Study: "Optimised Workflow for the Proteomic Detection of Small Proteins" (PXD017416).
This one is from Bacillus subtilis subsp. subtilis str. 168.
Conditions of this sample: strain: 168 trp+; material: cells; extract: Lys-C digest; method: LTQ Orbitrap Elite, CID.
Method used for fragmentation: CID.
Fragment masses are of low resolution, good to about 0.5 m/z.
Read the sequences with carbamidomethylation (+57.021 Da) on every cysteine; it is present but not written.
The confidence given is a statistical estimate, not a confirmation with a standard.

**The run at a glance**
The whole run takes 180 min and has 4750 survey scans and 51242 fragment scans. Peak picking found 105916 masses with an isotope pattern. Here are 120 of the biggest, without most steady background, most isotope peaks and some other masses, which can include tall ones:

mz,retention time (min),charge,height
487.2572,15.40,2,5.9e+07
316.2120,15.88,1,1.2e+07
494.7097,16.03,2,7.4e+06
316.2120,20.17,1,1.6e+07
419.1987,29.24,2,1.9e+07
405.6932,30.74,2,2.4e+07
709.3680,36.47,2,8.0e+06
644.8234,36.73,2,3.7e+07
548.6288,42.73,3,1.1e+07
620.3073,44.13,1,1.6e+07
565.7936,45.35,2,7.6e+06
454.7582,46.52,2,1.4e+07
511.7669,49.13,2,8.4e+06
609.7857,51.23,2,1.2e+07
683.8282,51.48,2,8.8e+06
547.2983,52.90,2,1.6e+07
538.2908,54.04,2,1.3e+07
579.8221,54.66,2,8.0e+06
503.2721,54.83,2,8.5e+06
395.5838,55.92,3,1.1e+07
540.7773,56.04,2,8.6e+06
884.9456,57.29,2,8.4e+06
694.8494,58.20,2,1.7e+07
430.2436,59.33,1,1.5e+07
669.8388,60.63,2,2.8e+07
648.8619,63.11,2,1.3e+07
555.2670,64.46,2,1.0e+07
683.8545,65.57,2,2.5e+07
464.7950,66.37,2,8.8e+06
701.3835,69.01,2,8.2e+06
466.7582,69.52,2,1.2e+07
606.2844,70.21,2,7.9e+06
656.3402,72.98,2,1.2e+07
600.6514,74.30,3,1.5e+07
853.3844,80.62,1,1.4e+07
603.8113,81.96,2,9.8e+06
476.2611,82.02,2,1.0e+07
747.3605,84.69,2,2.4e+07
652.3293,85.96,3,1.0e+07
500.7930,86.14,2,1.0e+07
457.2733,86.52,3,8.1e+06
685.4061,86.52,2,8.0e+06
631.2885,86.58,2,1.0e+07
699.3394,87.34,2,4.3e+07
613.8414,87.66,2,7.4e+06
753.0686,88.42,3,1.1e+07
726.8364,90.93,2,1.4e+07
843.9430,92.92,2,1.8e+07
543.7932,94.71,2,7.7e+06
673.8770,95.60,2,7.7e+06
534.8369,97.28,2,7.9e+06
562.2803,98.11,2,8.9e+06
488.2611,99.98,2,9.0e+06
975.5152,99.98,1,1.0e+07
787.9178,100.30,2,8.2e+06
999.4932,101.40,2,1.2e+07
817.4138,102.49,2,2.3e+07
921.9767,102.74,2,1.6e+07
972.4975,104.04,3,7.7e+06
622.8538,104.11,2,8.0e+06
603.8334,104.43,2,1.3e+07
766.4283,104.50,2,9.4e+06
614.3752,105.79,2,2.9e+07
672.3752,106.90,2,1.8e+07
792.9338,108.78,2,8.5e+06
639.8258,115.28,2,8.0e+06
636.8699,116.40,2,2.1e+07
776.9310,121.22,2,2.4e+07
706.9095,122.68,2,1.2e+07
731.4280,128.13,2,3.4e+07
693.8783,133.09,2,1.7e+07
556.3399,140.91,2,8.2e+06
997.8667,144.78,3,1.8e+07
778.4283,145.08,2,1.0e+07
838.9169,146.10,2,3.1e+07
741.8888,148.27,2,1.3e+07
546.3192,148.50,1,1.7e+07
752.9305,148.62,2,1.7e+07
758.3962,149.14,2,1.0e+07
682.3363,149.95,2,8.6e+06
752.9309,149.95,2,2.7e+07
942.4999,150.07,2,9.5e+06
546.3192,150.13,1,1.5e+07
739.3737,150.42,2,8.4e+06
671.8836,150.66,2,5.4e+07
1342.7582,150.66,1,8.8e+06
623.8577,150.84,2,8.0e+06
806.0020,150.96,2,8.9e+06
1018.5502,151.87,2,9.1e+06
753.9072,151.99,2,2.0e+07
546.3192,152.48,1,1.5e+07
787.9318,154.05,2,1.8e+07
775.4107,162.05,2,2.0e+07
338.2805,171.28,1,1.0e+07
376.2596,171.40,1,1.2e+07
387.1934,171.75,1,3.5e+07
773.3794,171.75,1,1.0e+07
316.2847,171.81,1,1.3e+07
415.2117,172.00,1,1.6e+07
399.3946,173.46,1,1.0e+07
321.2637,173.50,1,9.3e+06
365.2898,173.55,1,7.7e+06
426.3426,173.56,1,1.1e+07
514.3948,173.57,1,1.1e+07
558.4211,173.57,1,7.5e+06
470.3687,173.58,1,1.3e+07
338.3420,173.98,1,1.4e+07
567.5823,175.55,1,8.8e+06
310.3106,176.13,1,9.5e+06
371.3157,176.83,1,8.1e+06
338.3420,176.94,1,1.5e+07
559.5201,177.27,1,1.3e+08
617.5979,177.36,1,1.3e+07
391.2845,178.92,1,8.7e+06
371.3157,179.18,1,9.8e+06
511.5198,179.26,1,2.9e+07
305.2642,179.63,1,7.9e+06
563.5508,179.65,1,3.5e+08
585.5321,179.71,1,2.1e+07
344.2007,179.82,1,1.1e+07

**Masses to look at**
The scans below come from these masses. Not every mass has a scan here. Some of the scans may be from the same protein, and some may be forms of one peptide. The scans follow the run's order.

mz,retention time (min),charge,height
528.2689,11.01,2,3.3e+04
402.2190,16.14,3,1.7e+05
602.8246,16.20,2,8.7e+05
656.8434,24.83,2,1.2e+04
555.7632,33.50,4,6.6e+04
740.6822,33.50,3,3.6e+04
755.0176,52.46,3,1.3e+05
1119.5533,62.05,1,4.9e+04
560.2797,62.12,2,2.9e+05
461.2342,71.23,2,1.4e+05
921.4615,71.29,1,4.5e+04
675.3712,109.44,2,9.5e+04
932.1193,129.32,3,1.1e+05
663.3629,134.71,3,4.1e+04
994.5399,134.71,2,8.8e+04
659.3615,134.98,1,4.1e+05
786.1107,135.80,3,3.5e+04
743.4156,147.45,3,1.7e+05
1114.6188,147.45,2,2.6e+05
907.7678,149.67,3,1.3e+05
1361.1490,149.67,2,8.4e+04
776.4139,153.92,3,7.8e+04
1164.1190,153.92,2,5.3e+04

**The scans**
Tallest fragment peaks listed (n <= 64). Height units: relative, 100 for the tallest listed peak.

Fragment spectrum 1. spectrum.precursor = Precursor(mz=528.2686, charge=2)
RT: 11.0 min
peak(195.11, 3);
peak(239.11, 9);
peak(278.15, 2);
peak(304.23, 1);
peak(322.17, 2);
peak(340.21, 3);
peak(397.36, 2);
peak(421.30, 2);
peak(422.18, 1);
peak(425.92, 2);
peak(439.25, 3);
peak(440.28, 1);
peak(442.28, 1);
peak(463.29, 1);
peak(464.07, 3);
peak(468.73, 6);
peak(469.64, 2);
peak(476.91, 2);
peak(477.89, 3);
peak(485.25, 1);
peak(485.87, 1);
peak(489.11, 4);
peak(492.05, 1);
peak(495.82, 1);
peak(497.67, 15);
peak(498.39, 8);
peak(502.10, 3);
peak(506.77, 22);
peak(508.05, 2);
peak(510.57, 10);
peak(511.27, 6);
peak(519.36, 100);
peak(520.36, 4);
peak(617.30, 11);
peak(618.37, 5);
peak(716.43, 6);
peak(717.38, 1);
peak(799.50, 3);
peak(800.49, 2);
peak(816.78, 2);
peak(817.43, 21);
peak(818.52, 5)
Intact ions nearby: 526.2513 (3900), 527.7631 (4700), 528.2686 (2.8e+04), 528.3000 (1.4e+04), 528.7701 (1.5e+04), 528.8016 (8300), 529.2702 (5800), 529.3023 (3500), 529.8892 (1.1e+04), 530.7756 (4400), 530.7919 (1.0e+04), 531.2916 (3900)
Assignments: y5 617.30; y6 716.43; y7 817.43; y8²⁺ 477.89; b2 239.11; b3 340.21; b4 439.25; y7-H2O 799.50; y8-H2O²⁺ 468.73; b4-H2O 421.30; p-H2O²⁺ 519.36; b4 M+1 440.28; y5 M+1 618.37; y6 M+1 717.38; y7 M+1 818.52
Best match: THTVPQNMK (0.99)
Protein: Sorbitol dehydrogenase (gutB, Q06004)

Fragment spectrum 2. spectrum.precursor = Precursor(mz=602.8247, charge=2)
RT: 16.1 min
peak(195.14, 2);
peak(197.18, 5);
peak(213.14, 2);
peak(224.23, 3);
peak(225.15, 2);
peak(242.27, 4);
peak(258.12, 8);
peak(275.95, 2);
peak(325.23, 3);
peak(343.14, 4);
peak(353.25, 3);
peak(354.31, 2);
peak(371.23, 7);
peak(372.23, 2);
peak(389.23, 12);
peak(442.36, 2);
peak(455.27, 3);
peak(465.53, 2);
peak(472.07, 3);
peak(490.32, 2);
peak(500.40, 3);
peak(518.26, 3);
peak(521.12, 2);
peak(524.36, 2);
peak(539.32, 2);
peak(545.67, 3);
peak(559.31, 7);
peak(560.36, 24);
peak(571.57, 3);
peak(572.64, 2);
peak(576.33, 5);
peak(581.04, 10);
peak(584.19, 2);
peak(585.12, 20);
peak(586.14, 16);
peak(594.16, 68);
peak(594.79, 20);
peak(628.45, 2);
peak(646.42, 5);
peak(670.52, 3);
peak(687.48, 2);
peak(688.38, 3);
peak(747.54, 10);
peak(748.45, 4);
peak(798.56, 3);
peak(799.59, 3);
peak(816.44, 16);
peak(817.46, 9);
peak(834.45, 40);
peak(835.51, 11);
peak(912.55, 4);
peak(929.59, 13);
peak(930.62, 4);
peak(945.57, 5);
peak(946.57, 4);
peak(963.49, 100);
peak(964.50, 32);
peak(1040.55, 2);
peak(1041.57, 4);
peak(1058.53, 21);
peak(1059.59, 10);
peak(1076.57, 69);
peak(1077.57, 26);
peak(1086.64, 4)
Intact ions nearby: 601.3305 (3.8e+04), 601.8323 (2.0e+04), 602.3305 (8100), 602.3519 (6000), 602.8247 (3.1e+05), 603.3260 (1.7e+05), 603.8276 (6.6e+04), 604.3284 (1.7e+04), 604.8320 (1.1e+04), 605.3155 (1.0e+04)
Assignments: y3 389.23; y4 518.26; y5 646.42; y6 747.54; y7 834.45; y8 963.49; y9 1076.57; b2 242.27; b5 559.31; b6 687.48; b7 816.44; b8 929.59; b9 1058.53; y2-H2O 258.12; y5-H2O 628.45; y8-H2O 945.57; b2-H2O 224.23; b3-H2O 353.25; b7-H2O 798.56; b8-NH3 912.55; b9-H2O 1040.55; b9-NH3 1041.57; p-H2O²⁺ 594.16; p-NH3²⁺ 594.79; y6 M+1 748.45; y7 M+1 835.51; b8 M+1 930.62; y8-H2O M+1 946.57; y8 M+1 964.50; y9 M+1 1077.57
Best match: KIESTQELEK (0.99)
Protein: Thioredoxin-like protein YtpP (ytpP, O34357)

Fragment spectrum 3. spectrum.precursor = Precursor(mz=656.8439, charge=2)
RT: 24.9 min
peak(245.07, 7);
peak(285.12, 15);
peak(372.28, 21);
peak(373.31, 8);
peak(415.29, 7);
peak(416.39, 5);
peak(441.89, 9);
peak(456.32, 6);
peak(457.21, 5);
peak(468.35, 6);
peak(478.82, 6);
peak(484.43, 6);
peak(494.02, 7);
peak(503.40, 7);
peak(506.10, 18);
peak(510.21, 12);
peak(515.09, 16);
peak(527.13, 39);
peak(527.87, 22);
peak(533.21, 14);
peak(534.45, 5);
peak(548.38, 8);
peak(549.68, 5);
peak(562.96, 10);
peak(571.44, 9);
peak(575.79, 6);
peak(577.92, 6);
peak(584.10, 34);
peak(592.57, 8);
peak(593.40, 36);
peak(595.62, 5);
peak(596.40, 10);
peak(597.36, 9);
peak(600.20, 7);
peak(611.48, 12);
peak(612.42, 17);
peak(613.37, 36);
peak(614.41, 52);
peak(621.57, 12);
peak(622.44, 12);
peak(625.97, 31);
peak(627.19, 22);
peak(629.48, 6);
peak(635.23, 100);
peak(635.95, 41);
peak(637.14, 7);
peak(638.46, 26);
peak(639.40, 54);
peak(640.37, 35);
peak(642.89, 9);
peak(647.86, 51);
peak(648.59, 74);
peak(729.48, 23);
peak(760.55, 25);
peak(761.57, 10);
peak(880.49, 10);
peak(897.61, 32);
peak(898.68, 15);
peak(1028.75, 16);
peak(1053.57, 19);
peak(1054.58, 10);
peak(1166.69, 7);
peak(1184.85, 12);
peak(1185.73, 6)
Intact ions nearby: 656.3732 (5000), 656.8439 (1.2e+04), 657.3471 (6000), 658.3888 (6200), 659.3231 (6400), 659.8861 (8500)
Assignments: y6 760.55; y7 897.61; y8 1028.75; y8²⁺ 515.09; y10²⁺ 600.20; b3 285.12; b9 1053.57; b10 1166.69; b10²⁺ 584.10; y5-NH3 629.48; y7-NH3 880.49; y8-H2O²⁺ 506.10; p-H2O²⁺ 647.86; y6 M+1 761.57; y7 M+1 898.68; b9 M+1 1054.58
Best match: (+43.01)-AAVMHNTREIK (0.45)
Protein: Sorbitol dehydrogenase (gutB, Q06004), if the peptide is right

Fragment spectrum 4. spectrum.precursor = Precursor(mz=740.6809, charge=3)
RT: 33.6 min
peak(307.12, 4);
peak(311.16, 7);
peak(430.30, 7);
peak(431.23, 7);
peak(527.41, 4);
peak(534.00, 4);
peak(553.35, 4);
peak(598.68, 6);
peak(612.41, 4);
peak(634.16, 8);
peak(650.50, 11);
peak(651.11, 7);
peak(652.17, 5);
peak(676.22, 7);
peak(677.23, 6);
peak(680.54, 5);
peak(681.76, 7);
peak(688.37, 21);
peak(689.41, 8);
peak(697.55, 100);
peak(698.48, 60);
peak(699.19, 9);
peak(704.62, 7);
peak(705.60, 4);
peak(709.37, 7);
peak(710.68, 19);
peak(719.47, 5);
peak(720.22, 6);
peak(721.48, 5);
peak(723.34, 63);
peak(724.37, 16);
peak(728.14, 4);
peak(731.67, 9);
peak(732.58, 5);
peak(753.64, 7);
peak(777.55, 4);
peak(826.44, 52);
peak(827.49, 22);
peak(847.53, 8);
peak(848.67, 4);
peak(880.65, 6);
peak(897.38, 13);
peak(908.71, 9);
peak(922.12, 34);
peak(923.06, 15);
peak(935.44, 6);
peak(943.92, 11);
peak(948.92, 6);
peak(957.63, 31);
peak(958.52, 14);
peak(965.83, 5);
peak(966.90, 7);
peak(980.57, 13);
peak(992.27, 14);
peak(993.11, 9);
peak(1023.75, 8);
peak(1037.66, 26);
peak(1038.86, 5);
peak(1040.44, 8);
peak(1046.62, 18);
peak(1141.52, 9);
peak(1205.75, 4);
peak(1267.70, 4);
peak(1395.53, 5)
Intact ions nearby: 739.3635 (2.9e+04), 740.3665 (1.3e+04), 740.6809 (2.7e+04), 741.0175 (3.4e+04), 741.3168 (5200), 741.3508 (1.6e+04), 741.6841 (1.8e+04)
Assignments: y2 307.12; y8 1040.44; y9 1141.52; y15²⁺ 847.53; y16²⁺ 897.38; y17³⁺ 650.50; b5 527.41; b8 826.44; b10 980.57; b14²⁺ 699.19; b15²⁺ 777.55; b17²⁺ 922.12; b18²⁺ 957.63; b19²⁺ 1037.66; y18-H2O²⁺ 1023.75; b7 or y12²⁺ 697.55; b8 M+1 827.49
Best match: VGDRVAVEPGVTCGRCEACK (0.99)
Protein: Sorbitol dehydrogenase (gutB, Q06004)

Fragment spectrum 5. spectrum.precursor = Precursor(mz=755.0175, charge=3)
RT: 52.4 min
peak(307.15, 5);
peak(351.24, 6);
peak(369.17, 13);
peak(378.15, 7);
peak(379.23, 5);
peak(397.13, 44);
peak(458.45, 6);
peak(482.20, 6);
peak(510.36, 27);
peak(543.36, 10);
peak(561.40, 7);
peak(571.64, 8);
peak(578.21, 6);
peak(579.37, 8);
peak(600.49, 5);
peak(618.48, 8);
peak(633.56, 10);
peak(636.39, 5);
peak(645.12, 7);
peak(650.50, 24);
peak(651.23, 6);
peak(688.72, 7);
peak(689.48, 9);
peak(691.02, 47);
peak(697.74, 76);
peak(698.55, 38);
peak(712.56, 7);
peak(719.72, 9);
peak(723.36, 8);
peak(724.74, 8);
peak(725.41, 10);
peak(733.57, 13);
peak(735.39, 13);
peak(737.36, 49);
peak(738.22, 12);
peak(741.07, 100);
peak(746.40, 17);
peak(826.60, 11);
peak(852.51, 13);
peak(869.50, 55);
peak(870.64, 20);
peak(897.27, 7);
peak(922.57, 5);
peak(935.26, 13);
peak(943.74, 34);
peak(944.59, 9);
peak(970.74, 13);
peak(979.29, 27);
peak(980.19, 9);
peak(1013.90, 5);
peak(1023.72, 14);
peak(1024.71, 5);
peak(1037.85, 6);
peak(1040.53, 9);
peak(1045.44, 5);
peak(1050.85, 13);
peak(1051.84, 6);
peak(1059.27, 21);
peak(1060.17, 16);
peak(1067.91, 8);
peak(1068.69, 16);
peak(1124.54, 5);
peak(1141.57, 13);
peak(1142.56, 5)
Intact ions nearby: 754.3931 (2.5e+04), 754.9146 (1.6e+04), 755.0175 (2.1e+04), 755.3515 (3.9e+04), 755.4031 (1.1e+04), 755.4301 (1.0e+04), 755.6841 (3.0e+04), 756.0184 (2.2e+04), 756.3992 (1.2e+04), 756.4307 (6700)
Assignments: no ion series assigned
Best match: no peptide assigned

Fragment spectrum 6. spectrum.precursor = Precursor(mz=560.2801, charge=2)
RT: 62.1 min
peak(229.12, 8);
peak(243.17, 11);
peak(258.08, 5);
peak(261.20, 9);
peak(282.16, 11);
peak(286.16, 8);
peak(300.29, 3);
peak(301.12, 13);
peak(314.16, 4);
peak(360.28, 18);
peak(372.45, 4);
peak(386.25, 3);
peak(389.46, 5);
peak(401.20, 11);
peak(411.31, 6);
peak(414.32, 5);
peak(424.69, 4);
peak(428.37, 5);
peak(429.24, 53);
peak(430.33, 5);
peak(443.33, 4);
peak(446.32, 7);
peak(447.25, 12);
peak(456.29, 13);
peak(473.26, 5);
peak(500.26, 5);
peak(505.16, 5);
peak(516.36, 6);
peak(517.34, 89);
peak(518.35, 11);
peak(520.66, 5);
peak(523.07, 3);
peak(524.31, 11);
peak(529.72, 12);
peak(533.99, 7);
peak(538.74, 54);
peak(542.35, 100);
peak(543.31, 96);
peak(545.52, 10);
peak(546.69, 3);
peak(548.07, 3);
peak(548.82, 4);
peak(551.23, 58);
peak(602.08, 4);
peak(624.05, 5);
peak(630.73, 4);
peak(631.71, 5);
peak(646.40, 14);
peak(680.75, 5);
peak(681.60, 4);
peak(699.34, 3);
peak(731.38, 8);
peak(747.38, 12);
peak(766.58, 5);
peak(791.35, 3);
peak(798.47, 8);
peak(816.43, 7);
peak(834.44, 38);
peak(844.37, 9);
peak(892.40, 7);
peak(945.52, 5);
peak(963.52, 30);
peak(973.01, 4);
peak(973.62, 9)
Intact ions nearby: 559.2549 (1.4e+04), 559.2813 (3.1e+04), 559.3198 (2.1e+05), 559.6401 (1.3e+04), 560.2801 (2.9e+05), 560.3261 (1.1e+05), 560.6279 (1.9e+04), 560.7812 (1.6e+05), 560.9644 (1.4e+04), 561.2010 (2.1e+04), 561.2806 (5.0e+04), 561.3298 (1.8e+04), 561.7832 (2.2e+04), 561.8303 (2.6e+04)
Relative to scan 2, the neutral mass is about 85.09 Da lighter. Recurring here: scan 2's y4, y5, y6, y7 and y8. Shifted by that mass: scan 2's b7 to 731.38 (b6 here), b8 to 844.37 (b7 here), b9 to 973.62 (b8 here).
Assignments: y4 518.35; y5 646.40; y6 747.38; y7 834.44; y8 963.52; b2 286.16; b6 731.38; b7 844.37; b8 973.62; y4-H2O 500.26; b4-H2O 456.29; a4 446.32; p-H2O²⁺ 551.23
Best match: (+43.01)-IESTQELEK (0.85)
Protein: Thioredoxin-like protein YtpP (ytpP, O34357)

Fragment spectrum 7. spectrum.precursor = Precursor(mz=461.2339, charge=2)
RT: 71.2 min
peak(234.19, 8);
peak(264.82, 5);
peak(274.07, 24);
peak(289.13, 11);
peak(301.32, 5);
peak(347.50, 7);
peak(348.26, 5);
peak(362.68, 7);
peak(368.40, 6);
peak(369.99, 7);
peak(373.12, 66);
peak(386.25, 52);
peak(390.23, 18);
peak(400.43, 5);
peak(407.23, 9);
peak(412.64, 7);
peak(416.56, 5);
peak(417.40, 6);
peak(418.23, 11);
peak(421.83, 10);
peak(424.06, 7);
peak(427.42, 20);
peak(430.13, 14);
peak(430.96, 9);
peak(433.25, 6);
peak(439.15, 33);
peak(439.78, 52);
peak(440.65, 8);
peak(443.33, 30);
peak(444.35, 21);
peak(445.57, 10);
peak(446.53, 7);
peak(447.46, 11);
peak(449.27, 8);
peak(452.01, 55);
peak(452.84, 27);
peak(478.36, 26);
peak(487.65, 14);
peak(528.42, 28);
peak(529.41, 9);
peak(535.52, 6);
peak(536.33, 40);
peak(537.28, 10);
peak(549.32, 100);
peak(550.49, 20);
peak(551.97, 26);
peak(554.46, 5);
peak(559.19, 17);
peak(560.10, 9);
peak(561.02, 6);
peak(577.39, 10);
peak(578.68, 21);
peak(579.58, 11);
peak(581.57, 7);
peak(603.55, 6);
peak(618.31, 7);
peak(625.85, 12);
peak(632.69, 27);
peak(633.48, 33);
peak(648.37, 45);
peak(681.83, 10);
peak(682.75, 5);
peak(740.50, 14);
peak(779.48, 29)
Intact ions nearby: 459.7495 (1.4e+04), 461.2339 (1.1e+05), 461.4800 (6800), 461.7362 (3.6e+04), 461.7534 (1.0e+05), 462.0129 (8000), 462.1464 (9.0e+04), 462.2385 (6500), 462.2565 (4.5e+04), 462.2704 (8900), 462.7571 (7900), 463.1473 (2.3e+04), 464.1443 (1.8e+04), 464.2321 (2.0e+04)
Assignments: y2 289.13; y3 386.25; y4 549.32; y5 648.37; y6 779.48; y6²⁺ 390.23; b2 274.07; b3 373.12; b4 536.33; b5 633.48; p-H2O²⁺ 452.01; b4 M+1 537.28; y4 M+1 550.49
Best match: (+43.01)-VMVYPNR (0.90)
Protein: Sorbitol dehydrogenase (gutB, Q06004)

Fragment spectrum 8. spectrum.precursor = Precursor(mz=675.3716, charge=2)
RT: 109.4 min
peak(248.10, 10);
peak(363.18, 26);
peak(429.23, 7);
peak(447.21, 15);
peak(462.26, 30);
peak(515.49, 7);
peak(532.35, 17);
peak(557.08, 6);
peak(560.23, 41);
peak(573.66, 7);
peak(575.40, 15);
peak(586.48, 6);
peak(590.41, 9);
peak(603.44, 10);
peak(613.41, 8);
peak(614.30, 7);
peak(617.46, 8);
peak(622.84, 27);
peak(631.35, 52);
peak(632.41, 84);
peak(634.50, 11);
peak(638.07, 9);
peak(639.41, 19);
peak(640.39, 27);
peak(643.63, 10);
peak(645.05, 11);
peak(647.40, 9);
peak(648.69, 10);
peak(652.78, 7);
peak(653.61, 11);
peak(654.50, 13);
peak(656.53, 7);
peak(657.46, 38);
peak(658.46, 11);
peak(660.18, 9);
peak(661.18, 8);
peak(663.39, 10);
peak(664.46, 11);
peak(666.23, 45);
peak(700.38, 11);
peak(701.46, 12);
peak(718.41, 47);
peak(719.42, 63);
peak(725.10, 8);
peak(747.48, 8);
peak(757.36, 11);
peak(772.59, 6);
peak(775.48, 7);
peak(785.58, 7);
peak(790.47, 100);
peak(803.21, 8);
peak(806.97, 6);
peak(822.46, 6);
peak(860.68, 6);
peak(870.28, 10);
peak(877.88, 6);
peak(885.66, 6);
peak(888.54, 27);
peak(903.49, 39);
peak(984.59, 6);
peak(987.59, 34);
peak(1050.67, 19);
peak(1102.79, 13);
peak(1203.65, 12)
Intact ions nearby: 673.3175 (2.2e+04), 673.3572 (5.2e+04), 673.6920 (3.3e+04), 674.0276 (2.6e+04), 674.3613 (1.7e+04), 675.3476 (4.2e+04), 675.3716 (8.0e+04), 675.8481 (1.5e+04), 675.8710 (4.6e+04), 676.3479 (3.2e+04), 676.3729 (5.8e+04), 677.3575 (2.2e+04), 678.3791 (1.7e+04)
Assignments: y2 248.10; y3 363.18; y4 462.26; y5 575.40; y6 632.41; y7 719.42; y8 790.47; y9 903.49; y10 1050.67; y11²⁺ 590.41; b4 447.21; b5 560.23; b6 631.35; b7 718.41; b8 775.48; b9 888.54; b10 987.59; b12 1203.65; y7-H2O 701.46; y8-H2O 772.59; y9-H2O 885.66; y12-H2O²⁺ 638.07; b4-H2O 429.23; b6-H2O 613.41; b7-H2O 700.38; b8-H2O 757.36; a5 532.35; a8 747.48; p-H2O²⁺ 666.23
Best match: GIEFLASGIVDTK (0.99)
Protein: Sorbitol dehydrogenase (gutB, Q06004)

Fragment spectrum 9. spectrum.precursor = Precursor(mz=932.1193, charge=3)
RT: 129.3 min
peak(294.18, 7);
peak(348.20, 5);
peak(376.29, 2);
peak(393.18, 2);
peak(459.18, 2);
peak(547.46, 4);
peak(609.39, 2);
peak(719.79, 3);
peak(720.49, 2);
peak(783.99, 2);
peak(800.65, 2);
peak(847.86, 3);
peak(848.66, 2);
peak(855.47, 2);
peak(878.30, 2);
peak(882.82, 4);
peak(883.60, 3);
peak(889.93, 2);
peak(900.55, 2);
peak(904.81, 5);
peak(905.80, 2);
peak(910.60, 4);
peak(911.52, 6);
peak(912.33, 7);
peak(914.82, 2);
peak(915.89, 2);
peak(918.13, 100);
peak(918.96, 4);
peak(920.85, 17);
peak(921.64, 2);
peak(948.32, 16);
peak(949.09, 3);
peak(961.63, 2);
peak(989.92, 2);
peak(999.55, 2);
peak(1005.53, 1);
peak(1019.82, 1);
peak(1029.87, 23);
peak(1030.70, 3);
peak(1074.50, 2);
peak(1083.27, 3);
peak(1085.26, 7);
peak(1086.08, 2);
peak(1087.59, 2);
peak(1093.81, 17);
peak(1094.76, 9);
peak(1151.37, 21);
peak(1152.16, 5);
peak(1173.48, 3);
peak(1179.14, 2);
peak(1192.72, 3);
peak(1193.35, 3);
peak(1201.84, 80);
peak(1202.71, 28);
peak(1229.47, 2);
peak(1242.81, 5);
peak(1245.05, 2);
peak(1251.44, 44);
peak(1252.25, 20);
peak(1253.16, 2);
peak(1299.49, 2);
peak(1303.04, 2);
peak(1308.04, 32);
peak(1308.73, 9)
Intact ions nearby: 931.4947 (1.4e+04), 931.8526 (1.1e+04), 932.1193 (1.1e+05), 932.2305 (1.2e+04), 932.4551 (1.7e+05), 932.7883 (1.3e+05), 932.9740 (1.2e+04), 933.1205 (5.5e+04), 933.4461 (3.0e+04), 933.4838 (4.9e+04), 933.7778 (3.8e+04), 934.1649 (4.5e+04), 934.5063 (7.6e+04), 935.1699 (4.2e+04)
Assignments: y9²⁺ 547.46; y14²⁺ 847.86; y15²⁺ 904.81; y16²⁺ 948.32; y17²⁺ 1029.87; y19²⁺ 1151.37; y20²⁺ 1201.84; y22²⁺ 1308.04; b3 393.18; b5 609.39; b10 1229.47; y18²⁺ or y9 1093.81; y21²⁺ or b21²⁺ 1251.44
Best match: (+43.01)-HLVTDQYSLEQTQDAMERALQFK (0.85)
Protein: Sorbitol dehydrogenase (gutB, Q06004)

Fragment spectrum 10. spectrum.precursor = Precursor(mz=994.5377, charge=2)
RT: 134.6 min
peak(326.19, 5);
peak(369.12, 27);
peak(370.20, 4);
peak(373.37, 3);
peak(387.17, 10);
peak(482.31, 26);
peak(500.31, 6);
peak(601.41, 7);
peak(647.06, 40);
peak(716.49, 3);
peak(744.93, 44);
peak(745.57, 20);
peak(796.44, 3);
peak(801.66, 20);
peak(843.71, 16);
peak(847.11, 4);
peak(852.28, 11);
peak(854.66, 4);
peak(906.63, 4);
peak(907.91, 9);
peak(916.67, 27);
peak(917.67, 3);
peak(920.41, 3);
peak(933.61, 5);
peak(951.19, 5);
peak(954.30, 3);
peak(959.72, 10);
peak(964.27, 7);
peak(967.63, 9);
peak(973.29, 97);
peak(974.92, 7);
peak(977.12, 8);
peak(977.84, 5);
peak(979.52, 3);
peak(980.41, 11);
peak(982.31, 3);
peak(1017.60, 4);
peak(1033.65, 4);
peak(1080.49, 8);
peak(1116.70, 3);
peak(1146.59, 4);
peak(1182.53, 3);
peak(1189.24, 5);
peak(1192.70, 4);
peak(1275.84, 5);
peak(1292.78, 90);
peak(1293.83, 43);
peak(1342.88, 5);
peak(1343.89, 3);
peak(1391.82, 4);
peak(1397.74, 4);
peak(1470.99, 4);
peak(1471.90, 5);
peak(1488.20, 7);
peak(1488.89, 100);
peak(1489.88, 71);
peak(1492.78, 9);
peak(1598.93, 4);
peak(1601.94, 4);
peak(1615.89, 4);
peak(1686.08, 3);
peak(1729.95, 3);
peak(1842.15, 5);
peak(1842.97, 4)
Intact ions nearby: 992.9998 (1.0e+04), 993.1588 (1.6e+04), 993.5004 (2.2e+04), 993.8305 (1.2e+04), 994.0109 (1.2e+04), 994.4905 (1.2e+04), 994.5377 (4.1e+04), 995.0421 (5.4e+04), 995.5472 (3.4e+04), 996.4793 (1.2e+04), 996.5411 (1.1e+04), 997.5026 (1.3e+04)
Assignments: y3 373.37; y5 601.41; y6 716.49; y8 967.63; y11 1292.78; y11²⁺ 647.06; y12 1391.82; y13 1488.89; y13²⁺ 744.93; y14 1601.94; y14²⁺ 801.66; y15²⁺ 852.28; y16²⁺ 916.67; b3 387.17; b4 500.31; b14 1615.89; b16 1842.15; y13-H2O 1470.99; y13-NH3 1471.90; b3-H2O 369.12; b4-H2O 482.31; b14-NH3 1598.93; y11 M+1 1293.83; y13 M+1 1489.88; b16 M+1 1842.97
Best match: (+43.01)-IETLPVPDINHDEVLIK (0.85)
Protein: Sorbitol dehydrogenase (gutB, Q06004)

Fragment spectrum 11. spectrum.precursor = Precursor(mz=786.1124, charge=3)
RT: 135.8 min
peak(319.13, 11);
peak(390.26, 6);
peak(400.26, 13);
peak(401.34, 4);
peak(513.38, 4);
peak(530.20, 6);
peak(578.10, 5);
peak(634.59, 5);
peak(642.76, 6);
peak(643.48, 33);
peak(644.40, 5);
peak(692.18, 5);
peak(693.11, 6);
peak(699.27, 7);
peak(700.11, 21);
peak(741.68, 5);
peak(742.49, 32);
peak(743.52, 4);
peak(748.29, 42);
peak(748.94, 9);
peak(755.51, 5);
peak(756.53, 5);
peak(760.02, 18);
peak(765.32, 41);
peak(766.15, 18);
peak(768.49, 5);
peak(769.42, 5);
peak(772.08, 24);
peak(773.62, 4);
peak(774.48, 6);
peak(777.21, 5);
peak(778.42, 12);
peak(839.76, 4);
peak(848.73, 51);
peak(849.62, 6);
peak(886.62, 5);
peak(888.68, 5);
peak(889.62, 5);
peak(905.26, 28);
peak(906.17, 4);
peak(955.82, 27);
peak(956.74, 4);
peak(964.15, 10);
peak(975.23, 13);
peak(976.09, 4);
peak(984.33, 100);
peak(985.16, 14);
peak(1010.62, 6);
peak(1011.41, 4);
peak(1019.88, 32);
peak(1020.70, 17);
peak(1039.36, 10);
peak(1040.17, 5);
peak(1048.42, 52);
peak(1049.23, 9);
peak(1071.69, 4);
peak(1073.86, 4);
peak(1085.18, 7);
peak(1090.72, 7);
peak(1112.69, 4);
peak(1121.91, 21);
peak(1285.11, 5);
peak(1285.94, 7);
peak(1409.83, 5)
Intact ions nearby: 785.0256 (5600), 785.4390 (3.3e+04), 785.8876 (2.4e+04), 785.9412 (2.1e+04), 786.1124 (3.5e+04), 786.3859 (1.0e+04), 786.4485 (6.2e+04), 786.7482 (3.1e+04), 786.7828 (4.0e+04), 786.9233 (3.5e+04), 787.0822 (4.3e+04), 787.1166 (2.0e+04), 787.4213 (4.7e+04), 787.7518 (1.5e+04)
Assignments: y9²⁺ 513.38; y11²⁺ 634.59; y12²⁺ 692.18; y13²⁺ 742.49; y15²⁺ 848.73; y16²⁺ 905.26; y17²⁺ 955.82; y18²⁺ 984.33; y19²⁺ 1019.88; y20²⁺ 1048.42; y21²⁺ 1121.91; y21³⁺ 748.29; b3 319.13; b4 390.26; b8 774.48; y4-NH3 400.26; y18-H2O²⁺ 975.23; y20-H2O²⁺ 1039.36; b6-H2O 530.20; y4-NH3 M+1 401.34
Best match: (+43.01)-AFGAGTIIVTDLEPLRLEAAKK (0.75)
Protein: Sorbitol dehydrogenase (gutB, Q06004), if the peptide is right

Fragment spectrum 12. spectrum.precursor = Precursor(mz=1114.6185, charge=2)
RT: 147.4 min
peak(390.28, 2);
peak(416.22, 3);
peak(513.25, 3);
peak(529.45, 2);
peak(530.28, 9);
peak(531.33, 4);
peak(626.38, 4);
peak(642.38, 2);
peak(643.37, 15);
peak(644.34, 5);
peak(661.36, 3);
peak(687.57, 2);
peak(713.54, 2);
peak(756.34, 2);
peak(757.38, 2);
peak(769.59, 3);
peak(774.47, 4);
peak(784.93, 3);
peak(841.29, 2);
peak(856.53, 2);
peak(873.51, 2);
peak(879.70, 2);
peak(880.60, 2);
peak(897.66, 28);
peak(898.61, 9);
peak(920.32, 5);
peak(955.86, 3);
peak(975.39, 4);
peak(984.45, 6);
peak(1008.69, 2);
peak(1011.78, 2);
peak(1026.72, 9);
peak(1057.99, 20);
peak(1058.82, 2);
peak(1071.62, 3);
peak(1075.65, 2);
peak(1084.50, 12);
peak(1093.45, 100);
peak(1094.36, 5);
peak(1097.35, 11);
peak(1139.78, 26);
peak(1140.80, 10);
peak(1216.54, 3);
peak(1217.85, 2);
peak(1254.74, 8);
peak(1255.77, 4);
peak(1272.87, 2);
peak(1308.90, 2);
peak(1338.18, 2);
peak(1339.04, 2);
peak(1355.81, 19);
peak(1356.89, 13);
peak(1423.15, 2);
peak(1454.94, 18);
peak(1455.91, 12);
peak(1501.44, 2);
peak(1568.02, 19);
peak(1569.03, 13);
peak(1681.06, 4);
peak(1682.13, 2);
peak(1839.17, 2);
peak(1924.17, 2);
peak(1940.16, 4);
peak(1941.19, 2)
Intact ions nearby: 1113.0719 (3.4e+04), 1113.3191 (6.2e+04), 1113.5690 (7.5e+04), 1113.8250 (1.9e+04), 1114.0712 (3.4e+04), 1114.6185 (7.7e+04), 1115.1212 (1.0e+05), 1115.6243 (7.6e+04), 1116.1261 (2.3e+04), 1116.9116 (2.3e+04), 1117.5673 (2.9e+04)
Assignments: y6 687.57; y8 897.66; y9 1026.72; y10 1139.78; y11 1254.74; y12 1355.81; y13 1454.94; y14 1568.02; y15²⁺ 841.29; y17 1839.17; y17²⁺ 920.32; y18²⁺ 955.86; y19²⁺ 984.45; y20²⁺ 1057.99; b4 390.28; b7 661.36; b8 774.47; b9 873.51; b18 1940.16; y8-H2O 879.70; y8-NH3 880.60; y9-H2O 1008.69; b6-H2O 530.28; b7-H2O 643.37; b9-NH3 856.53; b11-H2O 1071.62; b7-H2O M+1 644.34; y8 M+1 898.61; y10 M+1 1140.80; y11 M+1 1255.77; y12 M+1 1356.89; y13 M+1 1455.91; y14 M+1 1569.03; b18 M+1 1941.19
Best match: (+43.01)-AFGAGTIIVTDLEPLRLEAAK (0.70)
Protein: Sorbitol dehydrogenase (gutB, Q06004), if the peptide is right

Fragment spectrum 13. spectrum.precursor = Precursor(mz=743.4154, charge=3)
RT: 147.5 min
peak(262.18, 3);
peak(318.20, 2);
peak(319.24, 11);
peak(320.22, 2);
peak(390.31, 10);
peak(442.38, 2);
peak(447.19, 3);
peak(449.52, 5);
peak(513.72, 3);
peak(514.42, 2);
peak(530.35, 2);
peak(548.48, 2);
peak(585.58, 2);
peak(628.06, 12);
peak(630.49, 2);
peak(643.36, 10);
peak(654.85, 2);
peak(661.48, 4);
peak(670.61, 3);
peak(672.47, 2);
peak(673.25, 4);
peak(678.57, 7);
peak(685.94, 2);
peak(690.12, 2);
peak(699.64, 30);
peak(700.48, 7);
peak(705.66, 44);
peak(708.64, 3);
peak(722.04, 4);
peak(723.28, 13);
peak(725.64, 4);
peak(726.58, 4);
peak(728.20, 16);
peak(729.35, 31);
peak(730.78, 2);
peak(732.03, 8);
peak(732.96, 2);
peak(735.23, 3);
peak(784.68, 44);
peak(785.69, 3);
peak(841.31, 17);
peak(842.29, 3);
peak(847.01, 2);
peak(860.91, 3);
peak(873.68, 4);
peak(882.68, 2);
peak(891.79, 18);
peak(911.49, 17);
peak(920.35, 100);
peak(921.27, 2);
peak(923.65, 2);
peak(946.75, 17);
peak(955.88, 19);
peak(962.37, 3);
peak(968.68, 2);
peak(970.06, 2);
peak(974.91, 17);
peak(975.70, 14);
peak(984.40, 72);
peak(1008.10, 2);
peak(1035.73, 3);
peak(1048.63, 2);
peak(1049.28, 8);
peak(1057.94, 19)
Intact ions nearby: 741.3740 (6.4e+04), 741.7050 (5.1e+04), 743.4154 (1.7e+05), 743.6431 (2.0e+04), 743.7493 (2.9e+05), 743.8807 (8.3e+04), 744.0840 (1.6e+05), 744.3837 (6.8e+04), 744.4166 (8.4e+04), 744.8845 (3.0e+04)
Assignments: y11²⁺ 628.06; y12²⁺ 678.57; y13²⁺ 728.20; y14²⁺ 784.68; y15²⁺ 841.31; y16²⁺ 891.79; y17²⁺ 920.35; y18²⁺ 955.88; y19²⁺ 984.40; y20²⁺ 1057.94; y20³⁺ 705.66; b2 262.18; b3 319.24; b4 390.31; b6 548.48; b7 661.48; b9 873.68; y18-H2O²⁺ 946.75; b7-H2O 643.36
Best match: (+43.01)-AFGAGTIIVTDLEPLRLEAAK (0.85)
Protein: Sorbitol dehydrogenase (gutB, Q06004)

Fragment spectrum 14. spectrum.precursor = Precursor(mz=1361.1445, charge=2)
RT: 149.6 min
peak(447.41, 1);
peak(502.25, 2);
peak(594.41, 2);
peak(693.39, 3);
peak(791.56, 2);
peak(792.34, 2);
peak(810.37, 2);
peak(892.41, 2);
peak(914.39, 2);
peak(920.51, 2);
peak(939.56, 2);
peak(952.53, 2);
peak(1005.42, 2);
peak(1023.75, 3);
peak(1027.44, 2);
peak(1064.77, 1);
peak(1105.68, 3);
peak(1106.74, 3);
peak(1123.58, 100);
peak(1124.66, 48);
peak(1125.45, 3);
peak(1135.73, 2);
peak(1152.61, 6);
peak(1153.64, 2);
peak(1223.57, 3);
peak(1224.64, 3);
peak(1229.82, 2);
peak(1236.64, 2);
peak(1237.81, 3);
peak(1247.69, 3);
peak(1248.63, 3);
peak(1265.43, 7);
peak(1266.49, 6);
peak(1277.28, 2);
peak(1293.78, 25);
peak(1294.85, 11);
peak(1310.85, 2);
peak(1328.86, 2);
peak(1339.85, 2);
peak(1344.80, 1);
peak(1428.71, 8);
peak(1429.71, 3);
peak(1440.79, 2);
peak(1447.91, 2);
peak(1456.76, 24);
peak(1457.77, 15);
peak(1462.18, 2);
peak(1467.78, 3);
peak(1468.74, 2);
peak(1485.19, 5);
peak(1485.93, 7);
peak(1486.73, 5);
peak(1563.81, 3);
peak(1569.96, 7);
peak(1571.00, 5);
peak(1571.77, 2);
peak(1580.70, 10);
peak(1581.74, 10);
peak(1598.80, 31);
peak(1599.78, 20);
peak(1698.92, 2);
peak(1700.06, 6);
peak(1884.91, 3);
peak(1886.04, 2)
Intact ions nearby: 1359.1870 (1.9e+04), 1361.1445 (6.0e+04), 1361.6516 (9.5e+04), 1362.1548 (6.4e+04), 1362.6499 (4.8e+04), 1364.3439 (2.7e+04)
Assignments: y5 594.41; y6 693.39; y8 939.56; y10 1123.58; y11 1236.64; y12 1293.78; y13 1456.76; y14 1569.96; y16 1884.91; b9 1152.61; b10 1265.43; b11 1428.71; b12 1485.93; b13 1598.80; y10-H2O 1105.68; b8-H2O 1005.42; b10-H2O 1247.69; b12-H2O 1467.78; b13-H2O 1580.70; b13-NH3 1581.74; a10 1237.81; y10 M+1 1124.66; b9 M+1 1153.64; b10-H2O M+1 1248.63; b10 M+1 1266.49; y12 M+1 1294.85; b11 M+1 1429.71; y13 M+1 1457.77; b12-H2O M+1 1468.74; b12 M+1 1486.73; y14 M+1 1571.00; b13 M+1 1599.78; y16 M+1 1886.04
Best match: FIDTCAEWEIYGIPSFVVFNEGK (0.99)
Protein: Thioredoxin-like protein YtpP (ytpP, O34357)

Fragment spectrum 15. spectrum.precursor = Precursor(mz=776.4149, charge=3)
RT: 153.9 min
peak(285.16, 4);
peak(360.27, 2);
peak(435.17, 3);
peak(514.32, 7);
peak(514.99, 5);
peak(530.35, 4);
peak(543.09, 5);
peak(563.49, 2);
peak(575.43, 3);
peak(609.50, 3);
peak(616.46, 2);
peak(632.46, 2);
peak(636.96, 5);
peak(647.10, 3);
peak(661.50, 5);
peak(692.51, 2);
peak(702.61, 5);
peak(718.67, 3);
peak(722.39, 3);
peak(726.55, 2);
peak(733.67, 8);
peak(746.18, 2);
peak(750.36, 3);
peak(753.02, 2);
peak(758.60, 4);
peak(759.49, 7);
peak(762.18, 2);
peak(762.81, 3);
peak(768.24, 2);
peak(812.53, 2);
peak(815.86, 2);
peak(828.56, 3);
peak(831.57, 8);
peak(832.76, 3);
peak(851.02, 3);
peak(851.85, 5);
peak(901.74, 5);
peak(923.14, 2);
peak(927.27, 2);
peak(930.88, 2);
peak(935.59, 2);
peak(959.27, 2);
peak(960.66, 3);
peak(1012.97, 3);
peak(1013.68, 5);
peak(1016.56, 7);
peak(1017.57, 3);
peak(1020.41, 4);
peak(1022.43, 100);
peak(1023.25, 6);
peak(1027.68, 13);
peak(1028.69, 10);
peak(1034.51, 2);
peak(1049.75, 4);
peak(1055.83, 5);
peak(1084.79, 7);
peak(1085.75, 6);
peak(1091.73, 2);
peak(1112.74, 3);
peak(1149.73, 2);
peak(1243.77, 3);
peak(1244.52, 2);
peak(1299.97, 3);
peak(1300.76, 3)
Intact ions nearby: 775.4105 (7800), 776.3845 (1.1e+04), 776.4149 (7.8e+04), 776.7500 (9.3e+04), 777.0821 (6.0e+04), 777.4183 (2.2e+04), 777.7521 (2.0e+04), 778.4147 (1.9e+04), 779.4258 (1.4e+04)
Assignments: y4 360.27; y6 530.35; y7 661.50; y9 831.57; y11 1027.68; y12 1084.79; y12²⁺ 543.09; y14²⁺ 636.96; y15²⁺ 702.61; y18²⁺ 851.02; y19²⁺ 901.74; y22²⁺ 1022.43; b2 285.16; b11 1112.74; b12 1243.77; b13 1300.76; y9 M+1 832.76; y11 M+1 1028.69; y12 M+1 1085.75
Best match: (+43.01)-LQPGSTIAIMGMGPVGLMAVAAAK (0.85)
Protein: Sorbitol dehydrogenase (gutB, Q06004)

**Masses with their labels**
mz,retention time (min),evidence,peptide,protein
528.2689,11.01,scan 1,THTVPQNMK,gutB
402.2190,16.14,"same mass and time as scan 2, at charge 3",KIESTQELEK,ytpP
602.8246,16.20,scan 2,KIESTQELEK,ytpP
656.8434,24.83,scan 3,(+43.01)-AAVMHNTREIK (only a guess),"gutB, if the peptide is right"
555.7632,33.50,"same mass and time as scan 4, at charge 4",VGDRVAVEPGVTCGRCEACK,gutB
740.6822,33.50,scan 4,VGDRVAVEPGVTCGRCEACK,gutB
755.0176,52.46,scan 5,unassigned,-
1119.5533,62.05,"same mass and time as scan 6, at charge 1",(+43.01)-IESTQELEK,ytpP
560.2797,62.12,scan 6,(+43.01)-IESTQELEK,ytpP
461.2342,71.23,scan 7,(+43.01)-VMVYPNR,gutB
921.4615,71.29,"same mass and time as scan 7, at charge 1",(+43.01)-VMVYPNR,gutB
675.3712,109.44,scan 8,GIEFLASGIVDTK,gutB
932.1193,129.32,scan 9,(+43.01)-HLVTDQYSLEQTQDAMERALQFK,gutB
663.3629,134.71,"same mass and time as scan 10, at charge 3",(+43.01)-IETLPVPDINHDEVLIK,gutB
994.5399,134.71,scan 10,(+43.01)-IETLPVPDINHDEVLIK,gutB
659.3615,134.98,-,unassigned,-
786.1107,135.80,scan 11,(+43.01)-AFGAGTIIVTDLEPLRLEAAKK (uncertain),"gutB, if the peptide is right"
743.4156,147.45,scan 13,(+43.01)-AFGAGTIIVTDLEPLRLEAAK,gutB
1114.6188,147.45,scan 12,(+43.01)-AFGAGTIIVTDLEPLRLEAAK (uncertain),"gutB, if the peptide is right"
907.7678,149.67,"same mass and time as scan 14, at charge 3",FIDTCAEWEIYGIPSFVVFNEGK,ytpP
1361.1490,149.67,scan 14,FIDTCAEWEIYGIPSFVVFNEGK,ytpP
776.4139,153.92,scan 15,(+43.01)-LQPGSTIAIMGMGPVGLMAVAAAK,gutB
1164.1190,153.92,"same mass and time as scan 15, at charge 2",(+43.01)-LQPGSTIAIMGMGPVGLMAVAAAK,gutB

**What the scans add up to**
- Scans 1, 4, 7, 8, 9, 10, 13 and 15: 8 peptides of Sorbitol dehydrogenase (gutB, Q06004). These scans cover residues 2-10, 22-38, 88-107, 170-214, 306-341 and 347-353 of its 353 residues. Scans 3, 11 and 12 may belong here too.
- Scans 2, 6 and 14: 3 peptides of Thioredoxin-like protein YtpP (ytpP, O34357). These scans cover residues 3-12 and 58-80 of its 107 residues.